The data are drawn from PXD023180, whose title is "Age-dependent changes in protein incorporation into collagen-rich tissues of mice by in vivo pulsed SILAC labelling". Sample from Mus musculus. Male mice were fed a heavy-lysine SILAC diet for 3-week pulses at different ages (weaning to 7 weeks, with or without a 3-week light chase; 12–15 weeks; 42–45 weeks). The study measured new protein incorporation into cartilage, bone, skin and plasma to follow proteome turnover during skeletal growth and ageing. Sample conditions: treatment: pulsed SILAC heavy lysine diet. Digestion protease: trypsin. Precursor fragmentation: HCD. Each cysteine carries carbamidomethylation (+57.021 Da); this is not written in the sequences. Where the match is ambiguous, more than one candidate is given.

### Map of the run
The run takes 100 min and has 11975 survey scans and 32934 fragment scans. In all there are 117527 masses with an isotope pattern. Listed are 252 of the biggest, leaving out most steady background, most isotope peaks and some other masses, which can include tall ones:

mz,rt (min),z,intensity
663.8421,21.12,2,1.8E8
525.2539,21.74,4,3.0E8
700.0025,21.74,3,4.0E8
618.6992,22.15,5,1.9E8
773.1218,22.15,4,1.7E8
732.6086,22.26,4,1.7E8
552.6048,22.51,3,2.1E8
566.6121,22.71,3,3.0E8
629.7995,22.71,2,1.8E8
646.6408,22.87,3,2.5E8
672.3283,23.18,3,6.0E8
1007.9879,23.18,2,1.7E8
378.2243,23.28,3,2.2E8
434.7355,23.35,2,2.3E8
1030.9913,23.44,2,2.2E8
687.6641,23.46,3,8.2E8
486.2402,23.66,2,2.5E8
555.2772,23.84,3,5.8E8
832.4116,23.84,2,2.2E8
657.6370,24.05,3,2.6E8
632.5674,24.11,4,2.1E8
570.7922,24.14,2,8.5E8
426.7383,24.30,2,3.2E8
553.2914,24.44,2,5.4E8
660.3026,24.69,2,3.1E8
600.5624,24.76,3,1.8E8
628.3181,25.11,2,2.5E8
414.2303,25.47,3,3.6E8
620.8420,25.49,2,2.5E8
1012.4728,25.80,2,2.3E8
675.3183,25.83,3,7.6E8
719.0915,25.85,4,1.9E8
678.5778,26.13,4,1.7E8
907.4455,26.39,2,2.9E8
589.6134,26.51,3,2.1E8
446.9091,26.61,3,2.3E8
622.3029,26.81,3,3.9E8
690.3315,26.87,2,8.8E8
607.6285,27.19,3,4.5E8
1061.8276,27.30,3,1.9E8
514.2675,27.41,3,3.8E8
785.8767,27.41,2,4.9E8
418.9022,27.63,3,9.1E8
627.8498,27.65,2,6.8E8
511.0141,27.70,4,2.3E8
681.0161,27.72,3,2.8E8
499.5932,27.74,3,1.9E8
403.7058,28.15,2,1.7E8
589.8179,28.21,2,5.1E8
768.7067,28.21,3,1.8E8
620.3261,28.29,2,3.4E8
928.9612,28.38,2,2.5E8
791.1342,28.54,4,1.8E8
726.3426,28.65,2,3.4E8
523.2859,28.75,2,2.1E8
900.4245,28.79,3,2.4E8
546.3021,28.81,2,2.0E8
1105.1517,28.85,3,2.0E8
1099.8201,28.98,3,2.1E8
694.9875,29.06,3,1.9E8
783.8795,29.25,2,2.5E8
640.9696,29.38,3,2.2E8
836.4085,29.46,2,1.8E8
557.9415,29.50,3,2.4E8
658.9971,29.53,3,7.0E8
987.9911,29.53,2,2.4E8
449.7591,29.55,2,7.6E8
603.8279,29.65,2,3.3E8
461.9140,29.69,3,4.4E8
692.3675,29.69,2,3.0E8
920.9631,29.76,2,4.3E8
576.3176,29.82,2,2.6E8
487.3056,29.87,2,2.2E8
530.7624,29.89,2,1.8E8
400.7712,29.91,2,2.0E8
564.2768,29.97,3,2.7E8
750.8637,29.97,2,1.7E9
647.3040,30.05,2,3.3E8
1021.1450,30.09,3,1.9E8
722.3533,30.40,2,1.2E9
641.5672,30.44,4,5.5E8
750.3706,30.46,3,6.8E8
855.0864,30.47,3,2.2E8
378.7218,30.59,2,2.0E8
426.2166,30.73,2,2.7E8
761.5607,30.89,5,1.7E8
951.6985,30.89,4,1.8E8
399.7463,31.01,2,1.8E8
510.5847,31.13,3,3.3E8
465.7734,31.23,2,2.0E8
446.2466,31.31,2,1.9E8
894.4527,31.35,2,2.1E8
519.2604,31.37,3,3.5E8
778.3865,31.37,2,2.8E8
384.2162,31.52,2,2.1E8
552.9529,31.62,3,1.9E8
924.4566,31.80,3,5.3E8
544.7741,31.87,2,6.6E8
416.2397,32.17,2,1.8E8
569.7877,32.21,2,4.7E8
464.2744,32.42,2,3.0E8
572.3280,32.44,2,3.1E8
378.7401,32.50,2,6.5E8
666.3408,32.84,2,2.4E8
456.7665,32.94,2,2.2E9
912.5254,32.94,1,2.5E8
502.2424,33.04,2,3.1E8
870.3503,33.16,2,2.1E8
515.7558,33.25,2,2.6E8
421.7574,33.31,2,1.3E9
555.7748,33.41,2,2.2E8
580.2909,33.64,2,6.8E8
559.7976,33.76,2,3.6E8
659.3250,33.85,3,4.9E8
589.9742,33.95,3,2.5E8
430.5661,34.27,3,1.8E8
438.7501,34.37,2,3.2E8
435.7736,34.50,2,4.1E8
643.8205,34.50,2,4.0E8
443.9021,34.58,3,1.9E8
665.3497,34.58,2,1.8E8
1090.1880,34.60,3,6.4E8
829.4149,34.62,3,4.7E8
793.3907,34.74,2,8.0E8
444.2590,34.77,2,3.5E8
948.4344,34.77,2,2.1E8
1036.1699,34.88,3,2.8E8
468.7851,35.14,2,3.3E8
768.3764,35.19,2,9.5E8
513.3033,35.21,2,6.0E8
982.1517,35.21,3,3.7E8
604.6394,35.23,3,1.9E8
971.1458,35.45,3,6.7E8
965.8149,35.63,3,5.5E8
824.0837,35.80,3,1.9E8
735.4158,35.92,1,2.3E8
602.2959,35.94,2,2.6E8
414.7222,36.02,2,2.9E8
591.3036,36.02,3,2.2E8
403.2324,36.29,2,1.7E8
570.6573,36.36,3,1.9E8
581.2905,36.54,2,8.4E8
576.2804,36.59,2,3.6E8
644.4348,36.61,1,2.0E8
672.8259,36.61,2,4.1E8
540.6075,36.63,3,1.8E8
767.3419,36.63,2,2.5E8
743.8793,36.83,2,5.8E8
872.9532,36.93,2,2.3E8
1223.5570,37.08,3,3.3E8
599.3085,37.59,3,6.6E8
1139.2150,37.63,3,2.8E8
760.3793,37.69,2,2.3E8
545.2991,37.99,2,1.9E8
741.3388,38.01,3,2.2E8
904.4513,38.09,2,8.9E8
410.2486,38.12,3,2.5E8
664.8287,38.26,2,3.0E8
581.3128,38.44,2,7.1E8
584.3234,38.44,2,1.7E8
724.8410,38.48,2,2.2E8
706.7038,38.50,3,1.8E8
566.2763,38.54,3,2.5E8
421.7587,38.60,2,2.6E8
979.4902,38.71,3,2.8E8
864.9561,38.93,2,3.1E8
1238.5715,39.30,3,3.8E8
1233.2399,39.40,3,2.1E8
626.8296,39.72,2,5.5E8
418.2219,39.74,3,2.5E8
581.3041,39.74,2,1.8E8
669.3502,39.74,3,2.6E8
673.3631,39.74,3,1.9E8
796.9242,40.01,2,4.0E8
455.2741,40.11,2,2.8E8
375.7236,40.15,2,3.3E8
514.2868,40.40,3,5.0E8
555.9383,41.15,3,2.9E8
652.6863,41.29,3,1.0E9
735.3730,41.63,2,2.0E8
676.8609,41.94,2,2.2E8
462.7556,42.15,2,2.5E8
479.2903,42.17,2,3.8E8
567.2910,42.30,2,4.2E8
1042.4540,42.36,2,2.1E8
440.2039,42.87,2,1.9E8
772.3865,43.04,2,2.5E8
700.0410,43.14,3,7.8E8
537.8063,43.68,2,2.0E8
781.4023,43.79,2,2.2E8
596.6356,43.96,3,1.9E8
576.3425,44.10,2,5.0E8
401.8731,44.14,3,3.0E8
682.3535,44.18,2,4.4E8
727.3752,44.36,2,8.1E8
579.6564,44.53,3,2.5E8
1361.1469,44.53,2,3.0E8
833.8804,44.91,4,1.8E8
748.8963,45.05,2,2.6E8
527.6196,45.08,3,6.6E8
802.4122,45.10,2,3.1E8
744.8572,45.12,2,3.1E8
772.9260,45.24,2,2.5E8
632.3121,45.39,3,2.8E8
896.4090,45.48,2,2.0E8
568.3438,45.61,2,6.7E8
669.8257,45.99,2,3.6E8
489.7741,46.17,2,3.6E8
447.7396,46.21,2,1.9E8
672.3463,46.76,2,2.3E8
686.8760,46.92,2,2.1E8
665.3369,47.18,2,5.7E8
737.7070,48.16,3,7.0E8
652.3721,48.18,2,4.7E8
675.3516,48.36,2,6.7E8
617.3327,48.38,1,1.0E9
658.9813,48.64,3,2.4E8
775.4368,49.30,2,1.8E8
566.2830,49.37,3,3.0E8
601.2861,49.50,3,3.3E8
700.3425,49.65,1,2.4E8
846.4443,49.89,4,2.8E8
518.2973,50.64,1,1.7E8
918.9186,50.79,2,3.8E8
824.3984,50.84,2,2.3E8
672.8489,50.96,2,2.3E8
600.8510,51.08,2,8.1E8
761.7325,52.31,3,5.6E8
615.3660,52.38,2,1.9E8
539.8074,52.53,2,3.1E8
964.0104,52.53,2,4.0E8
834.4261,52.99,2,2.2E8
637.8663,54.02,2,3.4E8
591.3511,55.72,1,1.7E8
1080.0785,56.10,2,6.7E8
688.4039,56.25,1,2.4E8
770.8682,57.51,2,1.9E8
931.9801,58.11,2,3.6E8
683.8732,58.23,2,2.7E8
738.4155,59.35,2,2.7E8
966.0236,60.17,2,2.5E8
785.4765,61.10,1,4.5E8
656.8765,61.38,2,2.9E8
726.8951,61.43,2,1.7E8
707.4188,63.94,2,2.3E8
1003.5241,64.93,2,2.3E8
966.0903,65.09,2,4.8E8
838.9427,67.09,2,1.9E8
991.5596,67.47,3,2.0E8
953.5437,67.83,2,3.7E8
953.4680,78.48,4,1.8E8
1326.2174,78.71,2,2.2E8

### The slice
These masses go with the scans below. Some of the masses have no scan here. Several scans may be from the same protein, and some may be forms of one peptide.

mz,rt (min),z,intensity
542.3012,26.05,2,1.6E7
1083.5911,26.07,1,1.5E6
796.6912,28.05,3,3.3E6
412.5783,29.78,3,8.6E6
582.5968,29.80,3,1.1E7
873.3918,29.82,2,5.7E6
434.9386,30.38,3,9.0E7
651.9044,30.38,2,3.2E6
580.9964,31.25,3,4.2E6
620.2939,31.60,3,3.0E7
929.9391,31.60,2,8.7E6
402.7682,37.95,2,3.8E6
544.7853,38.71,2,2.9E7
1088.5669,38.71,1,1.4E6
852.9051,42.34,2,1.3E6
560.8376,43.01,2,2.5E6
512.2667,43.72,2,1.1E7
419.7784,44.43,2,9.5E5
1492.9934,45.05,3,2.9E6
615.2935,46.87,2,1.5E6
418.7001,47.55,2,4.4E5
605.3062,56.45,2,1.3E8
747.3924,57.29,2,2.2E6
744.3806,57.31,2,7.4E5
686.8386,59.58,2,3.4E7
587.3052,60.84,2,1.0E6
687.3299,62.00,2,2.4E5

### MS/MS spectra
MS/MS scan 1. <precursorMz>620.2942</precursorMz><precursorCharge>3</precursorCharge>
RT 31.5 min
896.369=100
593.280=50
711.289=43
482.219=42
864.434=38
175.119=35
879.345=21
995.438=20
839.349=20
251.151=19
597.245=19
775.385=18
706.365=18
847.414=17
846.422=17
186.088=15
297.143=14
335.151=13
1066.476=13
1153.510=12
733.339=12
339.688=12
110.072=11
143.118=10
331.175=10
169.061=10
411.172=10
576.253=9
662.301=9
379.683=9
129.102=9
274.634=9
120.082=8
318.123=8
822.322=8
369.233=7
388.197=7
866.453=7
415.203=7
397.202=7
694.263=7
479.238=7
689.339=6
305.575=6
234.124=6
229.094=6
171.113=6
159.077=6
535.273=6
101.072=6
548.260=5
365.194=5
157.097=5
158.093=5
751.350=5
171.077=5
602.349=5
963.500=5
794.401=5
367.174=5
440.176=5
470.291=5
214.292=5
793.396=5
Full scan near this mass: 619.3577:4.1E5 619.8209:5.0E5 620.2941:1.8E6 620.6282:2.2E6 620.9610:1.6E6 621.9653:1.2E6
Match: LHNNNISAVGQNDFCR
Certainty: 99%
Peak labels: 896.369 = y7, 593.280 = b5, 711.289 = y5, 482.219 = y3, 864.434 = b8, 175.119 = y1, 879.345 = y7-NH3, 995.438 = y8, 839.349 = y6, 251.151 = b2, 597.245 = y4, 775.385 = b7-H2O, 706.365 = b6, 847.414 = b8-NH3, 846.422 = b8-H2O, 186.088 = internal GQ, 297.143 = b5 2+, 335.151 = y2, 1066.476 = y9, 1153.510 = y10, 110.072 = imm. H, 143.118 = internal AV-CO, 411.172 = y6-H2O 2+, 576.253 = b5-NH3, 129.102 = internal VG-CO, 120.082 = imm. F, 318.123 = y2-NH3, 822.322 = y6-NH3, 388.197 = b7-H2O 2+, 397.202 = b7 2+, 694.263 = y5-NH3, 479.238 = b4, 229.094 = internal NN, 171.113 = internal AV, 159.077 = internal SA, 101.072 = imm. Q, 365.194 = b3, 157.097 = internal VG, 158.093 = y1-NH3, 963.500 = b9, 440.176 = y7-NH3 2+, 793.396 = b7

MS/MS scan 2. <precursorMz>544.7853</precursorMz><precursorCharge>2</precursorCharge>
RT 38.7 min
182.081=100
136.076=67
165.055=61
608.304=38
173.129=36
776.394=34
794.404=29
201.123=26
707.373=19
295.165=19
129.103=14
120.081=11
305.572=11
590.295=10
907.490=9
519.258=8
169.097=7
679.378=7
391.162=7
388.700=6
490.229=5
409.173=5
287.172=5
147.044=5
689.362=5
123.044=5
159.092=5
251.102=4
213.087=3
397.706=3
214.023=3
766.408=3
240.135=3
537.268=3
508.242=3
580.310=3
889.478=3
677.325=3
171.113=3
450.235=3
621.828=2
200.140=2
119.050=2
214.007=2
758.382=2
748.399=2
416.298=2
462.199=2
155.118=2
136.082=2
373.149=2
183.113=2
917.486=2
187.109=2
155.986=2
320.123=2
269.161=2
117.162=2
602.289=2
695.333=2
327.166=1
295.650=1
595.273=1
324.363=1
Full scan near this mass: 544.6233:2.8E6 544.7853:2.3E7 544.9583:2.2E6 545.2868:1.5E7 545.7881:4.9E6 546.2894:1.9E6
Match: KASYSAVSLY
Certainty: 99%
Peak labels: 182.081 = y1, 136.076 = imm. Y, 608.304 = b6, 173.129 = internal SL-CO, 776.394 = b8-H2O, 794.404 = b8, 201.123 = internal SL, 707.373 = b7, 295.165 = y2, 590.295 = b6-H2O, 907.490 = b9, 519.258 = b5-H2O, 169.097 = internal VS-H2O, 679.378 = a7, 388.700 = b8-H2O 2+, 409.173 = internal ASYS, 287.172 = b3, 689.362 = b7-H2O, 251.102 = internal SY, 397.706 = b8 2+, 766.408 = a8, 537.268 = b5, 580.310 = a6, 889.478 = b9-H2O, 171.113 = internal AV, 450.235 = b4, 200.140 = b2, 183.113 = b2-NH3, 187.109 = internal VS, 269.161 = b3-H2O, 295.650 = b6-H2O 2+

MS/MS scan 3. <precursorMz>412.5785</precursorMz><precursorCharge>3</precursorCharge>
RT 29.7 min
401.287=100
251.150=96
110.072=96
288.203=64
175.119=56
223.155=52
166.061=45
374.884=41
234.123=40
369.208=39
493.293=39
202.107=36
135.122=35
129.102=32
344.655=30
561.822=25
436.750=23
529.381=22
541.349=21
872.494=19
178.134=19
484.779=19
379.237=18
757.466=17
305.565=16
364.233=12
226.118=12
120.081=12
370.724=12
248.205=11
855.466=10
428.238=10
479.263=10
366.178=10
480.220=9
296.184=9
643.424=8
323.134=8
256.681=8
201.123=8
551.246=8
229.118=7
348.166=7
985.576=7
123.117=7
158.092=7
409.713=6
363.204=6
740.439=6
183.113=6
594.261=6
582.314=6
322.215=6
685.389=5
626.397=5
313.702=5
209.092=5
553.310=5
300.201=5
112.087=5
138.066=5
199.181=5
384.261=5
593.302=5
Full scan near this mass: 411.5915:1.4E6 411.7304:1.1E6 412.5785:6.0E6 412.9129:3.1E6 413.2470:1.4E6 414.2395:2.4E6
Match: LHLDNNKLLR
Certainty: 99%
Peak labels: 401.287 = y3, 251.150 = b2, 110.072 = imm. H, 288.203 = y2, 175.119 = y1, 223.155 = a2, 374.884 = y9 3+, 493.293 = y8 2+, 561.822 = y9 2+, 436.750 = y7 2+, 529.381 = y4, 872.494 = y7, 484.779 = y8-NH3 2+, 379.237 = y6 2+, 757.466 = y6, 364.233 = b3, 370.724 = y6-NH3 2+, 855.466 = y7-NH3, 428.238 = y7-NH3 2+, 479.263 = b4, 366.178 = internal HLD, 480.220 = internal HLDN, 643.424 = y5, 256.681 = y4-NH3 2+, 201.123 = internal LD-CO, 229.118 = internal LD, 985.576 = y8, 158.092 = y1-NH3, 409.713 = b7-NH3 2+, 740.439 = y6-NH3, 322.215 = y5 2+, 626.397 = y5-NH3, 313.702 = y5-NH3 2+, 553.310 = y9-NH3 2+, 112.087 = imm. R-NH3, 384.261 = y3-NH3, 593.302 = b5

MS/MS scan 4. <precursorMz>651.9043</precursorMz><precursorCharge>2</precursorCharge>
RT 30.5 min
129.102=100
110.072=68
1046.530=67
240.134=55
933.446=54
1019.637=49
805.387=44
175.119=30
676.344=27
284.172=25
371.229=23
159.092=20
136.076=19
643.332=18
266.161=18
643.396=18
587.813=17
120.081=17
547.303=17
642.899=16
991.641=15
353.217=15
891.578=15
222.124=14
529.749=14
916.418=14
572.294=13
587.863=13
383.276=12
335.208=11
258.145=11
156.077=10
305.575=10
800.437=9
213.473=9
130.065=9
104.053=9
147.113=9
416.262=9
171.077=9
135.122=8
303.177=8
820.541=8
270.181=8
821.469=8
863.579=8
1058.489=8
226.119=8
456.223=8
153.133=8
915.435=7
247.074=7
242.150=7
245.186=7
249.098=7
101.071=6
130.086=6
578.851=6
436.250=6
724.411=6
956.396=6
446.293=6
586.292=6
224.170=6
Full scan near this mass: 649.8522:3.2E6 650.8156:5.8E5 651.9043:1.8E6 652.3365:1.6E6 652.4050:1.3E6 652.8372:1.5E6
Match: LLRVPAGLAQHK
Certainty: 99%
Peak labels: 129.102 = y1-H2O, 110.072 = imm. H, 1019.637 = b10, 284.172 = y2, 266.161 = y2-H2O, 643.396 = prec-NH3 2+, 642.899 = prec-H2O 2+, 991.641 = a10, 891.578 = b9, 383.276 = b3, 147.113 = y1, 820.541 = b8, 821.469 = y8, 863.579 = a9, 226.119 = internal PAG, 242.150 = internal AGL, 101.071 = imm. Q, 130.086 = y1-NH3, 578.851 = b11 2+, 724.411 = y7, 446.293 = b9 2+
Likely co-fragmented peptide: EKLQEEMLQR, charge 2, m/z 652.34; its peaks: 175.119 = y1, 258.145 = b2, 303.177 = y2, 371.229 = b3, 416.262 = y3, 547.303 = y4, 676.344 = y5, 805.387 = y6, 933.446 = y7, 1046.530 = y8

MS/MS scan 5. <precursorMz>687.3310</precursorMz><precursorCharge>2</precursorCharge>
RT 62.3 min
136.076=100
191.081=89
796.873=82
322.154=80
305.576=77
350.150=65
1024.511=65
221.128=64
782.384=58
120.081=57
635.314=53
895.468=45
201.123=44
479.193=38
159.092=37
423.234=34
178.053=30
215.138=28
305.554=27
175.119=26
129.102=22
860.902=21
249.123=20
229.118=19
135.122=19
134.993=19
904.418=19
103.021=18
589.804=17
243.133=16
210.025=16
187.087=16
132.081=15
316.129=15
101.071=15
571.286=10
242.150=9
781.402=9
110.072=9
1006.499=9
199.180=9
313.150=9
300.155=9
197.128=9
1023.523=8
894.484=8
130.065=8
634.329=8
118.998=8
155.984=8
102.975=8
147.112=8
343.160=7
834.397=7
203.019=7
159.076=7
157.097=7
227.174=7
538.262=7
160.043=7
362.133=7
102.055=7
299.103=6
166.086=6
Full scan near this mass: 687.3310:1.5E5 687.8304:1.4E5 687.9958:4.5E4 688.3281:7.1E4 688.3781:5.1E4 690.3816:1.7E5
Match: YWEIFPN[+0.9840]TFR
Certainty: 99%
Peak labels: 136.076 = imm. Y, 322.154 = a2, 350.150 = b2, 1024.511 = y8, 221.128 = internal TF-CO, 782.384 = y6, 120.081 = imm. F, 635.314 = y5, 895.468 = y7, 479.193 = b3, 159.092 = imm. W, 423.234 = y3, 215.138 = internal EI-CO, 175.119 = y1, 249.123 = internal TF, 243.133 = internal EI, 316.129 = internal WE, 1006.499 = y8-H2O, 538.262 = y4, 102.055 = imm. E

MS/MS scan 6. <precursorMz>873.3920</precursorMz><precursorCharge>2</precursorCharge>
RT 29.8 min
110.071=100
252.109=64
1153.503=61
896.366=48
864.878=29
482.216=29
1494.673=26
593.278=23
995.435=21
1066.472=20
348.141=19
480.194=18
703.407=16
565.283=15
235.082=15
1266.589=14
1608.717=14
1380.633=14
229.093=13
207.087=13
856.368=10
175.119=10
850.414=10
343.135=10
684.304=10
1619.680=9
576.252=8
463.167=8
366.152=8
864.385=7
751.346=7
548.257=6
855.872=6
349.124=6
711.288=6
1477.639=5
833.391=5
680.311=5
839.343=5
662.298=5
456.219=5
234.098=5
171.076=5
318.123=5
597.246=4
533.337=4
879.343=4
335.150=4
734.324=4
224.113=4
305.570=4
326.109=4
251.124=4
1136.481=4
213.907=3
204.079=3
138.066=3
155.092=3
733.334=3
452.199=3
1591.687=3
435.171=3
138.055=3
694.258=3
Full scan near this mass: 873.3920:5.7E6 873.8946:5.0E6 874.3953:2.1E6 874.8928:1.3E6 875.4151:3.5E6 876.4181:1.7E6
Compared with scan 1, this peptide measures about 113.09 Da lighter. Recurring here: scan 1's y3, y4, y5, y6, y7, y8, y9 and y10. Shifted by that mass: scan 1's b3 to 252.109 (b2 here), b4 to 366.152 (b3 here), b5 to 480.194 (b4 here), b6 to 593.278 (b5 here), b7 to 680.311 (b6 here).
Match: HNNNISAVGQNDFCR
Certainty: 99%
Peak labels: 110.071 = imm. H, 252.109 = b2, 1153.503 = y10, 896.366 = y7, 864.878 = prec-NH3 2+, 482.216 = y3, 1494.673 = y13, 593.278 = b5, 995.435 = y8, 1066.472 = y9, 348.141 = b3-H2O, 480.194 = b4, 565.283 = a5, 235.082 = b2-NH3, 1266.589 = y11, 1608.717 = y14, 1380.633 = y12, 229.093 = internal NN, 175.119 = y1, 850.414 = b8, 343.135 = internal NNN, 576.252 = b5-NH3, 463.167 = b4-NH3, 366.152 = b3, 864.385 = prec-H2O 2+, 751.346 = b7, 349.124 = b3-NH3, 711.288 = y5, 1477.639 = y13-NH3, 833.391 = b8-NH3, 680.311 = b6, 839.343 = y6, 662.298 = b6-H2O, 456.219 = internal NNNI, 234.098 = b2-H2O, 318.123 = y2-NH3, 597.246 = y4, 879.343 = y7-NH3, 335.150 = y2, 734.324 = b7-NH3, 224.113 = a2, 1136.481 = y10-NH3, 733.334 = b7-H2O, 452.199 = a4, 1591.687 = y14-NH3, 694.258 = y5-NH3

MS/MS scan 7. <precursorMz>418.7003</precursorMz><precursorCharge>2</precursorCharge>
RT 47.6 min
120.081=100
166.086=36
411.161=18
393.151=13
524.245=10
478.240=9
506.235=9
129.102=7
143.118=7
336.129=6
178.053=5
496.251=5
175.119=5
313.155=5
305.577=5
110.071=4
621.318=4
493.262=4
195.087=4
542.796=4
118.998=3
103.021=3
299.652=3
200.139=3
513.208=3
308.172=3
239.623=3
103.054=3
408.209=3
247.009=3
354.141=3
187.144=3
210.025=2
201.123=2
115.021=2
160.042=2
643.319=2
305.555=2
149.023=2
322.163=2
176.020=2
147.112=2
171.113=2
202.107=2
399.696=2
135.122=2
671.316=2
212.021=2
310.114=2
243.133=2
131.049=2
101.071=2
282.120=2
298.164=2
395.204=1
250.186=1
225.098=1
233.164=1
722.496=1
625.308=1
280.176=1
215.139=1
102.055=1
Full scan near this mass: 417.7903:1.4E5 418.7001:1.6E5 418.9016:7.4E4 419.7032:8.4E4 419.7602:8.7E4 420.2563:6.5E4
Match: ESHGIFF
Certainty: 85%
Not ruled out: none of these [15%]
Peak labels: 120.081 = imm. F, 166.086 = y1, 411.161 = b4, 393.151 = b4-H2O, 524.245 = b5, 506.235 = b5-H2O, 143.118 = internal GI-CO, 336.129 = b3-H2O, 496.251 = a5, 313.155 = y2, 110.071 = imm. H, 195.087 = internal HG, 308.172 = internal HGI, 354.141 = b3, 643.319 = a6, 171.113 = internal GI, 671.316 = b6, 282.120 = internal SHG, 395.204 = internal SHGI, 225.098 = internal SH, 102.055 = a1

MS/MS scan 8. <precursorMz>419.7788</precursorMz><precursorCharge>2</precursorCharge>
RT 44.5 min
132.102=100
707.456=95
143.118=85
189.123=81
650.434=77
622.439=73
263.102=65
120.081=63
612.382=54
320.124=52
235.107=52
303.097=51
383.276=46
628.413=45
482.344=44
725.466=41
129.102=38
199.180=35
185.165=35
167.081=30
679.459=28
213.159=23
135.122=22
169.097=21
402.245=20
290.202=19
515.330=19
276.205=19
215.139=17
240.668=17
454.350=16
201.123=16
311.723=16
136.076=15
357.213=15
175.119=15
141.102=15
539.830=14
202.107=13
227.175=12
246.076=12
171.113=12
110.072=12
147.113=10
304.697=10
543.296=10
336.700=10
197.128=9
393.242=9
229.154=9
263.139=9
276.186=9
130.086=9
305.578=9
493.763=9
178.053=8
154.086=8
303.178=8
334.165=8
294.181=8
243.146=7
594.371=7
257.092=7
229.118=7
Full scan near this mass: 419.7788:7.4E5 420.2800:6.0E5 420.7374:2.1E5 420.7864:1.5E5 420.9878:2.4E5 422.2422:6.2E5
Match: LLRVPAGL
Certainty: 99%
Peak labels: 132.102 = y1, 707.456 = b7, 189.123 = y2, 650.434 = b6, 622.439 = a6, 612.382 = y6, 383.276 = b3, 482.344 = b4, 725.466 = y7, 199.180 = a2, 679.459 = a7, 290.202 = b5 2+, 454.350 = a4, 357.213 = y4, 227.175 = b2, 171.113 = y2-H2O

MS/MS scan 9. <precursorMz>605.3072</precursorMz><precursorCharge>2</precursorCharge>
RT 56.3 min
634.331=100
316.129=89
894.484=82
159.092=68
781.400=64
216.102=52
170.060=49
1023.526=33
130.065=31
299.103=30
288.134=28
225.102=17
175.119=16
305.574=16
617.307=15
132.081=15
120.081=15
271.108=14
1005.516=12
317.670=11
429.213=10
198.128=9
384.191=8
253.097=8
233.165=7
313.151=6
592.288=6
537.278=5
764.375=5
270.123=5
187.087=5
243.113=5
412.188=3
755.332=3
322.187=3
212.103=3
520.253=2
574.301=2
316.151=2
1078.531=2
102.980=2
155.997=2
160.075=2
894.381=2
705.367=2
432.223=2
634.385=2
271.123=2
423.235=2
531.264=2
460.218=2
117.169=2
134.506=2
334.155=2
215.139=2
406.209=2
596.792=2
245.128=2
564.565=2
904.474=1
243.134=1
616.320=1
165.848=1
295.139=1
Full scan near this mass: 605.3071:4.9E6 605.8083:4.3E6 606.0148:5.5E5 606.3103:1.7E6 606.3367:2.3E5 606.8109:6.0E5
Match: WEIFPNTFR
Certainty: 99%
Peak labels: 634.331 = y5, 316.129 = b2, 894.484 = y7, 159.092 = imm. W, 781.400 = y6, 1023.526 = y8, 288.134 = a2, 175.119 = y1, 617.307 = y5-NH3, 120.081 = imm. F, 1005.516 = y8-H2O, 317.670 = y5 2+, 429.213 = b3, 313.151 = internal PNT, 537.278 = y4, 764.375 = y6-NH3, 322.187 = y2, 212.103 = internal PN, 520.253 = y4-NH3, 423.235 = y3, 460.218 = internal FPNT, 215.139 = internal EI-CO, 406.209 = y3-NH3, 596.792 = prec-NH3 2+, 245.128 = internal FP, 243.134 = internal EI, 616.320 = y5-H2O, 295.139 = internal PNT-H2O

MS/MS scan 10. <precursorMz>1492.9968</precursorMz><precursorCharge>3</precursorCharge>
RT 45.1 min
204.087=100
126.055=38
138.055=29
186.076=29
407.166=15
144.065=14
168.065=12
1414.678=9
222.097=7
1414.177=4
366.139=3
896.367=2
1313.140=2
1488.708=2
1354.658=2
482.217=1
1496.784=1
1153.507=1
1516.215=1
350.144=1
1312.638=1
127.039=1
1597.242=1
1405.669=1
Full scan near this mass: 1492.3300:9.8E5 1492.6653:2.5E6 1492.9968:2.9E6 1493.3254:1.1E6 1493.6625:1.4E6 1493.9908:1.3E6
Match: unassigned

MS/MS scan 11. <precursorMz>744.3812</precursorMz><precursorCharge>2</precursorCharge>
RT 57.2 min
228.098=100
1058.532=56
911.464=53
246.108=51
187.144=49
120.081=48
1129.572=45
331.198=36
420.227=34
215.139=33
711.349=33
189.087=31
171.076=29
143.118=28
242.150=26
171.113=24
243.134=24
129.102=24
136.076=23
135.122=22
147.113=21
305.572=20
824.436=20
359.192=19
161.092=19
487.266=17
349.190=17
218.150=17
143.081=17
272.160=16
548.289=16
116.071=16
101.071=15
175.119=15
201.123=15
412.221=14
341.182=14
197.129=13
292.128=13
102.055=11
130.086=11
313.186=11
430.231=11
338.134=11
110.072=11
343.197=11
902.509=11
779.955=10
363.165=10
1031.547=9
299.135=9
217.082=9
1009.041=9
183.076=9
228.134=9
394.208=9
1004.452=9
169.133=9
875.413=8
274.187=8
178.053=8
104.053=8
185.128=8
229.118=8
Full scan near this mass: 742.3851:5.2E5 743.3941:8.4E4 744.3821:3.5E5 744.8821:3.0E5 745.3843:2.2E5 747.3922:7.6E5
Match: STGLAFSLYQAMAK
Certainty: 99%
Peak labels: 228.098 = b3-H2O, 1058.532 = y9, 911.464 = y8, 246.108 = b3, 120.081 = imm. F, 1129.572 = y10, 331.198 = a4, 420.227 = y4, 711.349 = y6, 189.087 = b2, 171.076 = b2-H2O, 143.118 = internal GL-CO, 242.150 = internal GLA, 171.113 = internal GL, 129.102 = y1-H2O, 136.076 = imm. Y, 147.113 = y1, 824.436 = y7, 359.192 = b4, 161.092 = a2, 349.190 = y3, 218.150 = y2, 272.160 = internal TGL, 548.289 = y5, 101.071 = imm. Q, 201.123 = y2-NH3, 412.221 = b5-H2O, 341.182 = b4-H2O, 292.128 = internal YQ, 130.086 = y1-NH3, 430.231 = b5, 343.197 = internal TGLA, 363.165 = internal YQA, 104.053 = imm. M, 185.128 = internal LA

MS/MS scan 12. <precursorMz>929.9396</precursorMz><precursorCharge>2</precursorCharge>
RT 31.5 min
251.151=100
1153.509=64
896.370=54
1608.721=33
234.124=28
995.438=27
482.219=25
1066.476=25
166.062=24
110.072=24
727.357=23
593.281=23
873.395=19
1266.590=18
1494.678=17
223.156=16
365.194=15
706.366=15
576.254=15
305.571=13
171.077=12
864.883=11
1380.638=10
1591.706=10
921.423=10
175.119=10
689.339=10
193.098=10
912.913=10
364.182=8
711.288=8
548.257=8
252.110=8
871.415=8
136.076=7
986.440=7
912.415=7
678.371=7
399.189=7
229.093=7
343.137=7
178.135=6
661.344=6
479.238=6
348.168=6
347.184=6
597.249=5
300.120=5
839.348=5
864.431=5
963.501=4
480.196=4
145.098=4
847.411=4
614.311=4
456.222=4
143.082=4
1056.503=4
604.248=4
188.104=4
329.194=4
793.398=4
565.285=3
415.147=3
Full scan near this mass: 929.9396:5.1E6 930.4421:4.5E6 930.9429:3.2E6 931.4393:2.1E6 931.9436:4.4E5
Same neutral mass as scan 1, in a different charge state and at about the same time. The peaks in common include scan 1's y3, y4, y5, y6, y7, y8, y9 and y10.
Match: LHNNNISAVGQNDFCR
Certainty: 90%
Peak labels: 251.151 = b2, 1153.509 = y10, 896.370 = y7, 1608.721 = y14, 995.438 = y8, 482.219 = y3, 1066.476 = y9, 110.072 = imm. H, 593.281 = b5, 873.395 = y15 2+, 1266.590 = y11, 1494.678 = y13, 223.156 = a2, 365.194 = b3, 706.366 = b6, 576.254 = b5-NH3, 864.883 = y15-NH3 2+, 1380.638 = y12, 1591.706 = y14-NH3, 921.423 = prec-NH3 2+, 175.119 = y1, 711.288 = y5, 252.110 = internal HN, 678.371 = a6, 229.093 = internal NN, 343.137 = internal NNN, 479.238 = b4, 348.168 = b3-NH3, 347.184 = b3-H2O, 597.249 = y4, 839.348 = y6, 864.431 = b8, 963.501 = b9, 480.196 = internal HNNN, 847.411 = b8-NH3, 456.222 = internal NNNI, 793.398 = b7, 565.285 = a5

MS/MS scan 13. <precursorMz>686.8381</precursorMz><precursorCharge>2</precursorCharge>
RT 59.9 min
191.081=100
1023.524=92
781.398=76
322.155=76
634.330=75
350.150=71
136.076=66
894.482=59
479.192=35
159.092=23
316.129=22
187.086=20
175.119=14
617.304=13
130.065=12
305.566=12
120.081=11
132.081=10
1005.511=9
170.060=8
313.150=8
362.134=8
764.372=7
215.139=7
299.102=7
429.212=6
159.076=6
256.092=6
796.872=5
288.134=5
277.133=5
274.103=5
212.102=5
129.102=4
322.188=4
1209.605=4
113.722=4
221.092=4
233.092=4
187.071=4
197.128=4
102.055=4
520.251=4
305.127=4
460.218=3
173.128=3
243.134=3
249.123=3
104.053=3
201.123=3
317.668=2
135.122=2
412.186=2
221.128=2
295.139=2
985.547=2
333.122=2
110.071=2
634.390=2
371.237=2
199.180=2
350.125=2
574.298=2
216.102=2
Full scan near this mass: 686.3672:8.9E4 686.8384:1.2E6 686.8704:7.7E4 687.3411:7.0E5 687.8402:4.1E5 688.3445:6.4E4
Relative to scan 5, the neutral mass is about 0.99 Da lighter. The peaks in common include that scan's b2, b3 and y1. Moved by the same mass: scan 5's y5 to 634.330, y6 to 781.398, y7 to 894.482, y8 to 1023.524.
Match: YWEIFPNTFR
Certainty: 99%
Peak labels: 1023.524 = y8, 781.398 = y6, 322.155 = a2, 634.330 = y5, 350.150 = b2, 136.076 = imm. Y, 894.482 = y7, 479.192 = b3, 159.092 = imm. W, 316.129 = internal WE, 175.119 = y1, 617.304 = y5-NH3, 120.081 = imm. F, 1005.511 = y8-H2O, 313.150 = internal PNT, 764.372 = y6-NH3, 215.139 = internal EI-CO, 429.212 = internal WEI, 288.134 = internal WE-CO, 212.102 = internal PN, 322.188 = y2, 1209.605 = y9, 102.055 = imm. E, 520.251 = y4-NH3, 460.218 = internal FPNT, 243.134 = internal EI, 249.123 = internal TF, 317.668 = y5 2+, 221.128 = internal TF-CO, 295.139 = internal PNT-H2O

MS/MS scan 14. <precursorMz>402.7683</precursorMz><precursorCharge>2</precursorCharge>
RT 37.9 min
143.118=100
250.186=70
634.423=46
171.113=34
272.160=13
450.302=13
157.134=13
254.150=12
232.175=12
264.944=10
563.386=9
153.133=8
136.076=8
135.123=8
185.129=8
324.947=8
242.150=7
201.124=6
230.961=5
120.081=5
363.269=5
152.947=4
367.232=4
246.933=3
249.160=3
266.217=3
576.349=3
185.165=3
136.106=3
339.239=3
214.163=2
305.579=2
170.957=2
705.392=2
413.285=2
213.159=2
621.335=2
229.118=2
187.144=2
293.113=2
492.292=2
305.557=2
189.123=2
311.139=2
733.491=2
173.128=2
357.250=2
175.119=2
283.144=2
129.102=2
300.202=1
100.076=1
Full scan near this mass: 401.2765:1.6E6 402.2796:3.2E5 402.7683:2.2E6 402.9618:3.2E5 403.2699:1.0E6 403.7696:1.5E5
Match: AVAISLPK[+6.0201]
Certainty: 99%
Peak labels: 143.118 = a2, 250.186 = y2, 634.423 = y6, 171.113 = b2, 272.160 = internal AIS, 450.302 = y4, 157.134 = internal AI-CO, 254.150 = internal AIS-H2O, 232.175 = y2-H2O, 563.386 = y5, 153.133 = y1, 135.123 = y1-H2O, 185.129 = internal AI, 242.150 = b3, 201.124 = internal IS, 363.269 = y3, 136.106 = y1-NH3, 733.491 = y7, 173.128 = internal IS-CO

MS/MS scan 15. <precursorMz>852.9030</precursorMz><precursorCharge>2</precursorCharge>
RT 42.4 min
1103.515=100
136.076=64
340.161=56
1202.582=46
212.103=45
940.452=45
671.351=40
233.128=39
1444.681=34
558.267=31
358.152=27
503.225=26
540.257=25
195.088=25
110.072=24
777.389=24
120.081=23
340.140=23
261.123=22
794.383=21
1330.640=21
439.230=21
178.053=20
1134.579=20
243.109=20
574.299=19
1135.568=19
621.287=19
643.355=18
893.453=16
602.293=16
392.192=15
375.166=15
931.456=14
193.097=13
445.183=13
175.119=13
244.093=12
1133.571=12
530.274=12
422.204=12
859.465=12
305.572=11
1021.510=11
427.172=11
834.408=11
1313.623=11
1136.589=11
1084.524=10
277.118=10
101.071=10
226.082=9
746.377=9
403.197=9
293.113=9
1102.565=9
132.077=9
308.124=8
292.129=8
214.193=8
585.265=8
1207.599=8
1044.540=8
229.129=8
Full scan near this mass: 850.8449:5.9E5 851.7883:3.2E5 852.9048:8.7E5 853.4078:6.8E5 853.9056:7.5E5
Match: YPNQVYYRPVDQY
Certainty: 99%
Peak labels: 1103.515 = y8, 136.076 = imm. Y, 340.161 = internal PNQ, 1202.582 = y9, 212.103 = internal PN, 940.452 = y7, 233.128 = a2, 1444.681 = y11, 503.225 = b4, 777.389 = y6, 261.123 = b2, 1330.640 = y10, 439.230 = internal PNQV, 243.109 = internal NQ, 574.299 = a5, 621.287 = y5, 602.293 = b5, 375.166 = b3, 244.093 = internal DQ, 1313.623 = y10-NH3, 1084.524 = b8, 101.071 = imm. Q, 293.113 = y2-NH3, 292.129 = y2-H2O, 585.265 = b5-NH3

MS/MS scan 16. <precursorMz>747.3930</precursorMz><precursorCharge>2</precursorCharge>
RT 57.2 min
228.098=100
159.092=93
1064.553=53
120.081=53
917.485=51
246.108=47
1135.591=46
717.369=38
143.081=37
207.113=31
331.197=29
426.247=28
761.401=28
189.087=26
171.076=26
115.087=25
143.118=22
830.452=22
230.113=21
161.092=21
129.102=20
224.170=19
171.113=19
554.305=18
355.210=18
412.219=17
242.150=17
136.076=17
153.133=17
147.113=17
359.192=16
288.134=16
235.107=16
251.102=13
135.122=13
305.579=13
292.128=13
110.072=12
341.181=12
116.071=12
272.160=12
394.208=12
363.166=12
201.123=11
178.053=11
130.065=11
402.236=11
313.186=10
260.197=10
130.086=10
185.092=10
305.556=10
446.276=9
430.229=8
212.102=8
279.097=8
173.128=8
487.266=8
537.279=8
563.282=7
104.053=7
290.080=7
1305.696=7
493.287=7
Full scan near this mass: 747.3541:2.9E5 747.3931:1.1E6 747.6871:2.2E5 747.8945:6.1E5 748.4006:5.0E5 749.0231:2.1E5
Compared with scan 11, this peptide measures about 6.02 Da heavier. The peaks in common include that scan's b2, b3, b4 and b5. Shifted by that mass: scan 11's y1 to 153.133, y2 to 224.170, y3 to 355.210, y4 to 426.247, y5 to 554.305.
Match: STGLAFSLYQAMAK[+6.0201]
Certainty: 99%
Peak labels: 228.098 = b3-H2O, 1064.553 = y9, 120.081 = imm. F, 917.485 = y8, 246.108 = b3, 1135.591 = y10, 717.369 = y6, 207.113 = internal FS-CO, 331.197 = a4, 426.247 = y4, 189.087 = b2, 171.076 = b2-H2O, 143.118 = internal GL-CO, 830.452 = y7, 161.092 = a2, 224.170 = y2, 171.113 = internal GL, 554.305 = y5, 355.210 = y3, 412.219 = b5-H2O, 242.150 = internal GLA, 136.076 = imm. Y, 153.133 = y1, 359.192 = b4, 235.107 = internal FS, 135.122 = y1-H2O, 292.128 = internal YQ, 341.181 = b4-H2O, 272.160 = internal TGL, 363.166 = internal YQA, 201.123 = internal SL, 402.236 = a5, 430.229 = b5, 173.128 = internal SL-CO, 537.279 = y5-NH3, 104.053 = imm. M, 1305.696 = y12

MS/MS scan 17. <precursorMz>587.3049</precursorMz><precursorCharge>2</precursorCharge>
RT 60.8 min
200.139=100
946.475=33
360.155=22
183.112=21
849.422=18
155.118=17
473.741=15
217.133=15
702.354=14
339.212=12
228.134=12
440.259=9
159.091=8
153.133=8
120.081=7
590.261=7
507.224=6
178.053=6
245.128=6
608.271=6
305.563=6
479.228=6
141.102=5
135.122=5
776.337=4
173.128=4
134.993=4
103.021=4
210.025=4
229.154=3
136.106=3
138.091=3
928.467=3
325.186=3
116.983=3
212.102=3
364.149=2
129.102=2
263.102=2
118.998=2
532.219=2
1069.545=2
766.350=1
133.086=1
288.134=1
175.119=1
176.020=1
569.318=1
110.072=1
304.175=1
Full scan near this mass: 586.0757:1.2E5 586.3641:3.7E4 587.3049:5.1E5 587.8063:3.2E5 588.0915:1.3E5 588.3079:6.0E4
Match: NLPFDFTWK[+6.0201]
Certainty: 99%
Peak labels: 200.139 = a2, 946.475 = y7, 360.155 = internal PFD, 849.422 = y6, 473.741 = y7 2+, 217.133 = internal PF-CO, 702.354 = y5, 339.212 = y2, 228.134 = b2, 440.259 = y3, 159.091 = imm. W, 153.133 = y1, 120.081 = imm. F, 507.224 = internal PFDF, 245.128 = internal PF, 608.271 = internal PFDFT, 135.122 = y1-H2O, 136.106 = y1-NH3, 928.467 = y7-H2O, 325.186 = b3, 364.149 = internal DFT, 263.102 = internal FD, 288.134 = internal TW, 569.318 = y4-H2O

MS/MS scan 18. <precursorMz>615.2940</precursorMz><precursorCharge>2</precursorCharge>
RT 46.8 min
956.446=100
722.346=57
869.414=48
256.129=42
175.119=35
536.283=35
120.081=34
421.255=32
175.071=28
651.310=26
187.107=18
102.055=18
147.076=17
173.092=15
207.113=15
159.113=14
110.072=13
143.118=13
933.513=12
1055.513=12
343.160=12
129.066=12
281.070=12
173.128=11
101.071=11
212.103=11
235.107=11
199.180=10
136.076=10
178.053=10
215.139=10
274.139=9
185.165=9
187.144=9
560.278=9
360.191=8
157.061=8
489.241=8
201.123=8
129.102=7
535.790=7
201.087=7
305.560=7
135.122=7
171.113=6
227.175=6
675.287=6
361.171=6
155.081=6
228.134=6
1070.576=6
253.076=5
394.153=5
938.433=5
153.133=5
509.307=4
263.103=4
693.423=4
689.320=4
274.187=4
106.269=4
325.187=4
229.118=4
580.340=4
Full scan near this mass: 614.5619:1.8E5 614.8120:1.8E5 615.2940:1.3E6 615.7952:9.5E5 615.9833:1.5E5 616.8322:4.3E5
Match: SSVSFADDFVR
Certainty: 99%
Peak labels: 956.446 = y8, 722.346 = y6, 869.414 = y7, 256.129 = b3-H2O, 175.119 = y1, 536.283 = y4, 120.081 = imm. F, 421.255 = y3, 175.071 = b2, 651.310 = y5, 187.107 = internal SV, 147.076 = a2, 207.113 = internal SF-CO, 159.113 = internal SV-CO, 1055.513 = y9, 343.160 = b4-H2O, 235.107 = internal SF, 274.139 = b3, 157.061 = b2-H2O, 361.171 = b4, 938.433 = y8-H2O, 263.103 = internal DF, 274.187 = y2

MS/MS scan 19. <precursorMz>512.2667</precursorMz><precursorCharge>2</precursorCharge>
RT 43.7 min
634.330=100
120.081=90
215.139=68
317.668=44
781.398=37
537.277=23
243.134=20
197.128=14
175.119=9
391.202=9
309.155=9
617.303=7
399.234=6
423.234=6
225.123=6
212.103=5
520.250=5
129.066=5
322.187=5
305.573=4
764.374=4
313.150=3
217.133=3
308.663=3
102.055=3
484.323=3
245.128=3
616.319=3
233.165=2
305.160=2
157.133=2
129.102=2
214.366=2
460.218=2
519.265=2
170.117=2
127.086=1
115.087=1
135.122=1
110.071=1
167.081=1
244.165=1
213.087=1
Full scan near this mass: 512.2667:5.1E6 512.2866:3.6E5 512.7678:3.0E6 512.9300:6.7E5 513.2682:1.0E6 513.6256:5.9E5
Against scan 9, the neutral mass is about 186.08 Da lighter. Shared peaks include scan 9's y1, y2, y3, y4, y5, y5 2+ and y6. Moved by the same mass: that scan's b3 to 243.134 (b2 here).
Match: EIFPNTFR
Certainty: 99%
Peak labels: 634.330 = y5, 120.081 = imm. F, 215.139 = a2, 317.668 = y5 2+, 781.398 = y6, 537.277 = y4, 243.134 = b2, 175.119 = y1, 391.202 = y6 2+, 309.155 = y5-NH3 2+, 617.303 = y5-NH3, 423.234 = y3, 225.123 = b2-H2O, 212.103 = internal PN, 520.250 = y4-NH3, 322.187 = y2, 764.374 = y6-NH3, 313.150 = internal PNT, 217.133 = internal FP-CO, 308.663 = y5-H2O 2+, 102.055 = a1, 245.128 = internal FP, 616.319 = y5-H2O, 305.160 = y2-NH3, 460.218 = internal FPNT, 519.265 = y4-H2O

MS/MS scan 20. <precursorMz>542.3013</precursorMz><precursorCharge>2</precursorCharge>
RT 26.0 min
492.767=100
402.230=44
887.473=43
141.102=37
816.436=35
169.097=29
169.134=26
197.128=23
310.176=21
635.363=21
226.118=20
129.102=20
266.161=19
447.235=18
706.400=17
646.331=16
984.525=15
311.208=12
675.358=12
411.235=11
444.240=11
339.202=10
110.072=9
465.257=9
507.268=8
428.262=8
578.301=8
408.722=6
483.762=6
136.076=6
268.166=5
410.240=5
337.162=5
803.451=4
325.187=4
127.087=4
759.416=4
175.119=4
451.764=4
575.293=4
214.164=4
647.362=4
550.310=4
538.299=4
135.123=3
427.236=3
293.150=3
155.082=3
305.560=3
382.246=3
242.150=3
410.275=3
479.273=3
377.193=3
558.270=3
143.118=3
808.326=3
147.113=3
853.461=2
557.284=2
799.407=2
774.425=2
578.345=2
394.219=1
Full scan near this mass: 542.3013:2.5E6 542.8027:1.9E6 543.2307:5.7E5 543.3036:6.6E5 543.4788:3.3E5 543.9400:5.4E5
Match: VPAGLAQHKY
Certainty: 99%
Peak labels: 492.767 = y9 2+, 887.473 = y8, 141.102 = internal PA-CO, 816.436 = y7, 169.097 = internal PA, 169.134 = a2, 197.128 = b2, 310.176 = y2, 226.118 = internal PAG, 266.161 = internal HK, 447.235 = y3, 646.331 = y5, 984.525 = y9, 444.240 = y8 2+, 339.202 = internal PAGL, 110.072 = imm. H, 465.257 = internal AQHK, 408.722 = y7 2+, 136.076 = imm. Y, 268.166 = b3, 410.240 = internal PAGLA, 337.162 = internal AQH, 325.187 = b4, 759.416 = y6, 451.764 = b9 2+, 575.293 = y4, 538.299 = internal PAGLAQ, 293.150 = y2-NH3, 242.150 = internal AGL, 558.270 = y4-NH3, 557.284 = y4-H2O, 799.407 = y7-NH3, 774.425 = b8, 394.219 = internal QHK

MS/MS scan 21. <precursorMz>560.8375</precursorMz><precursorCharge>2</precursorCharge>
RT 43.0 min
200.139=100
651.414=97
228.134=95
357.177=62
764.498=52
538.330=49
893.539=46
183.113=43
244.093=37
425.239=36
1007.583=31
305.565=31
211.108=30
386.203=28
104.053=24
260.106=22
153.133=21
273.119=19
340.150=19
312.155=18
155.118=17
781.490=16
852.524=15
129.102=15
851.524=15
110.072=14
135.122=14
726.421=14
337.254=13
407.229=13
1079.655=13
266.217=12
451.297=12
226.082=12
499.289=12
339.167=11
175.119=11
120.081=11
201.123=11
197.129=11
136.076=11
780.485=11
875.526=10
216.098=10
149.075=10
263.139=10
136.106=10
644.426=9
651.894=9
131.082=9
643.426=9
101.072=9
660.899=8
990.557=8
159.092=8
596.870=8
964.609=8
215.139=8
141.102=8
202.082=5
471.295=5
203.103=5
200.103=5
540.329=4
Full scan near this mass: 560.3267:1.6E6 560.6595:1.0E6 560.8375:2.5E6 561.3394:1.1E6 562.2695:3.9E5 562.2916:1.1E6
Match: INEILSNALK[+6.0201]
Certainty: 99%
Peak labels: 200.139 = a2, 651.414 = y6, 228.134 = b2, 357.177 = b3, 764.498 = y7, 538.330 = y5, 893.539 = y8, 183.113 = internal LS-H2O, 244.093 = internal NE, 1007.583 = y9, 211.108 = b2-NH3, 386.203 = internal LSNA, 153.133 = y1, 273.119 = internal SNA, 340.150 = b3-NH3, 135.122 = y1-H2O, 337.254 = y3, 266.217 = y2, 451.297 = y4, 226.082 = internal NE-H2O, 339.167 = b3-H2O, 201.123 = internal LS, 875.526 = y8-H2O, 216.098 = internal NE-CO, 136.106 = y1-NH3, 990.557 = y9-NH3, 202.082 = internal SN

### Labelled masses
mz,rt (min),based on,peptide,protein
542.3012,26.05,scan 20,VPAGLAQHKY,Dcn
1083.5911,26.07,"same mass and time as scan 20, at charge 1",VPAGLAQHKY,Dcn
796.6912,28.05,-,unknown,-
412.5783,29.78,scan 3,LHLDNNKLLR,Dcn
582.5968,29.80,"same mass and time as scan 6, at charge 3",HNNNISAVGQNDFCR,Dcn
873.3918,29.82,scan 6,HNNNISAVGQNDFCR,Dcn
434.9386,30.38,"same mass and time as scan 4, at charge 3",LLRVPAGLAQHK,Dcn
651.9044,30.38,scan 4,LLRVPAGLAQHK,Dcn
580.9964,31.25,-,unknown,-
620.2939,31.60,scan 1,LHNNNISAVGQNDFCR,Dcn
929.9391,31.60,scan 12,LHNNNISAVGQNDFCR,Dcn
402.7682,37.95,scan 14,AVAISLPK[+6.0201],Serpinh1
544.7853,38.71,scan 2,KASYSAVSLY,Dcn
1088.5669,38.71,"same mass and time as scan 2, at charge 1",KASYSAVSLY,Dcn
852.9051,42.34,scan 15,YPNQVYYRPVDQY,Prnp
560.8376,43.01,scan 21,INEILSNALK[+6.0201],Hnrnpm
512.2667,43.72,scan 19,EIFPNTFR,Dcn
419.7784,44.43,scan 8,LLRVPAGL,Dcn
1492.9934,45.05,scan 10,unknown,-
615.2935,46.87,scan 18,SSVSFADDFVR,Serpinh1
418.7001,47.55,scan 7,ESHGIFF,Capg
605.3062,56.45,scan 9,WEIFPNTFR,Dcn
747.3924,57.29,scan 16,STGLAFSLYQAMAK[+6.0201],Serpinh1
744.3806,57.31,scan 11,STGLAFSLYQAMAK,Serpinh1
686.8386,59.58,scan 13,YWEIFPNTFR,Dcn
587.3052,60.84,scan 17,NLPFDFTWK[+6.0201],Hnrnpm
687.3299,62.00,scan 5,YWEIFPN[+0.9840]TFR,Dcn

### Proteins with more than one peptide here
- Scans 1, 2, 3, 4, 5, 6, 8, 9, 12, 13, 19 and 20: 10 peptides of Decorin (Dcn, P28654). These scans cover residues 269-288, 294-309, 316-325 and 331-340 of its 354 residues.
- Scans 11, 14, 16 and 18: 3 peptides of Serpin H1 (Serpinh1, P19324). These scans cover residues 46-59, 137-147 and 300-307 of its 417 residues.
- Scans 17 and 21: 2 peptides of Heterogeneous nuclear ribonucleoprotein M (Hnrnpm, Q9D0E1). These scans cover residues 371-380 and 658-666 of its 729 residues.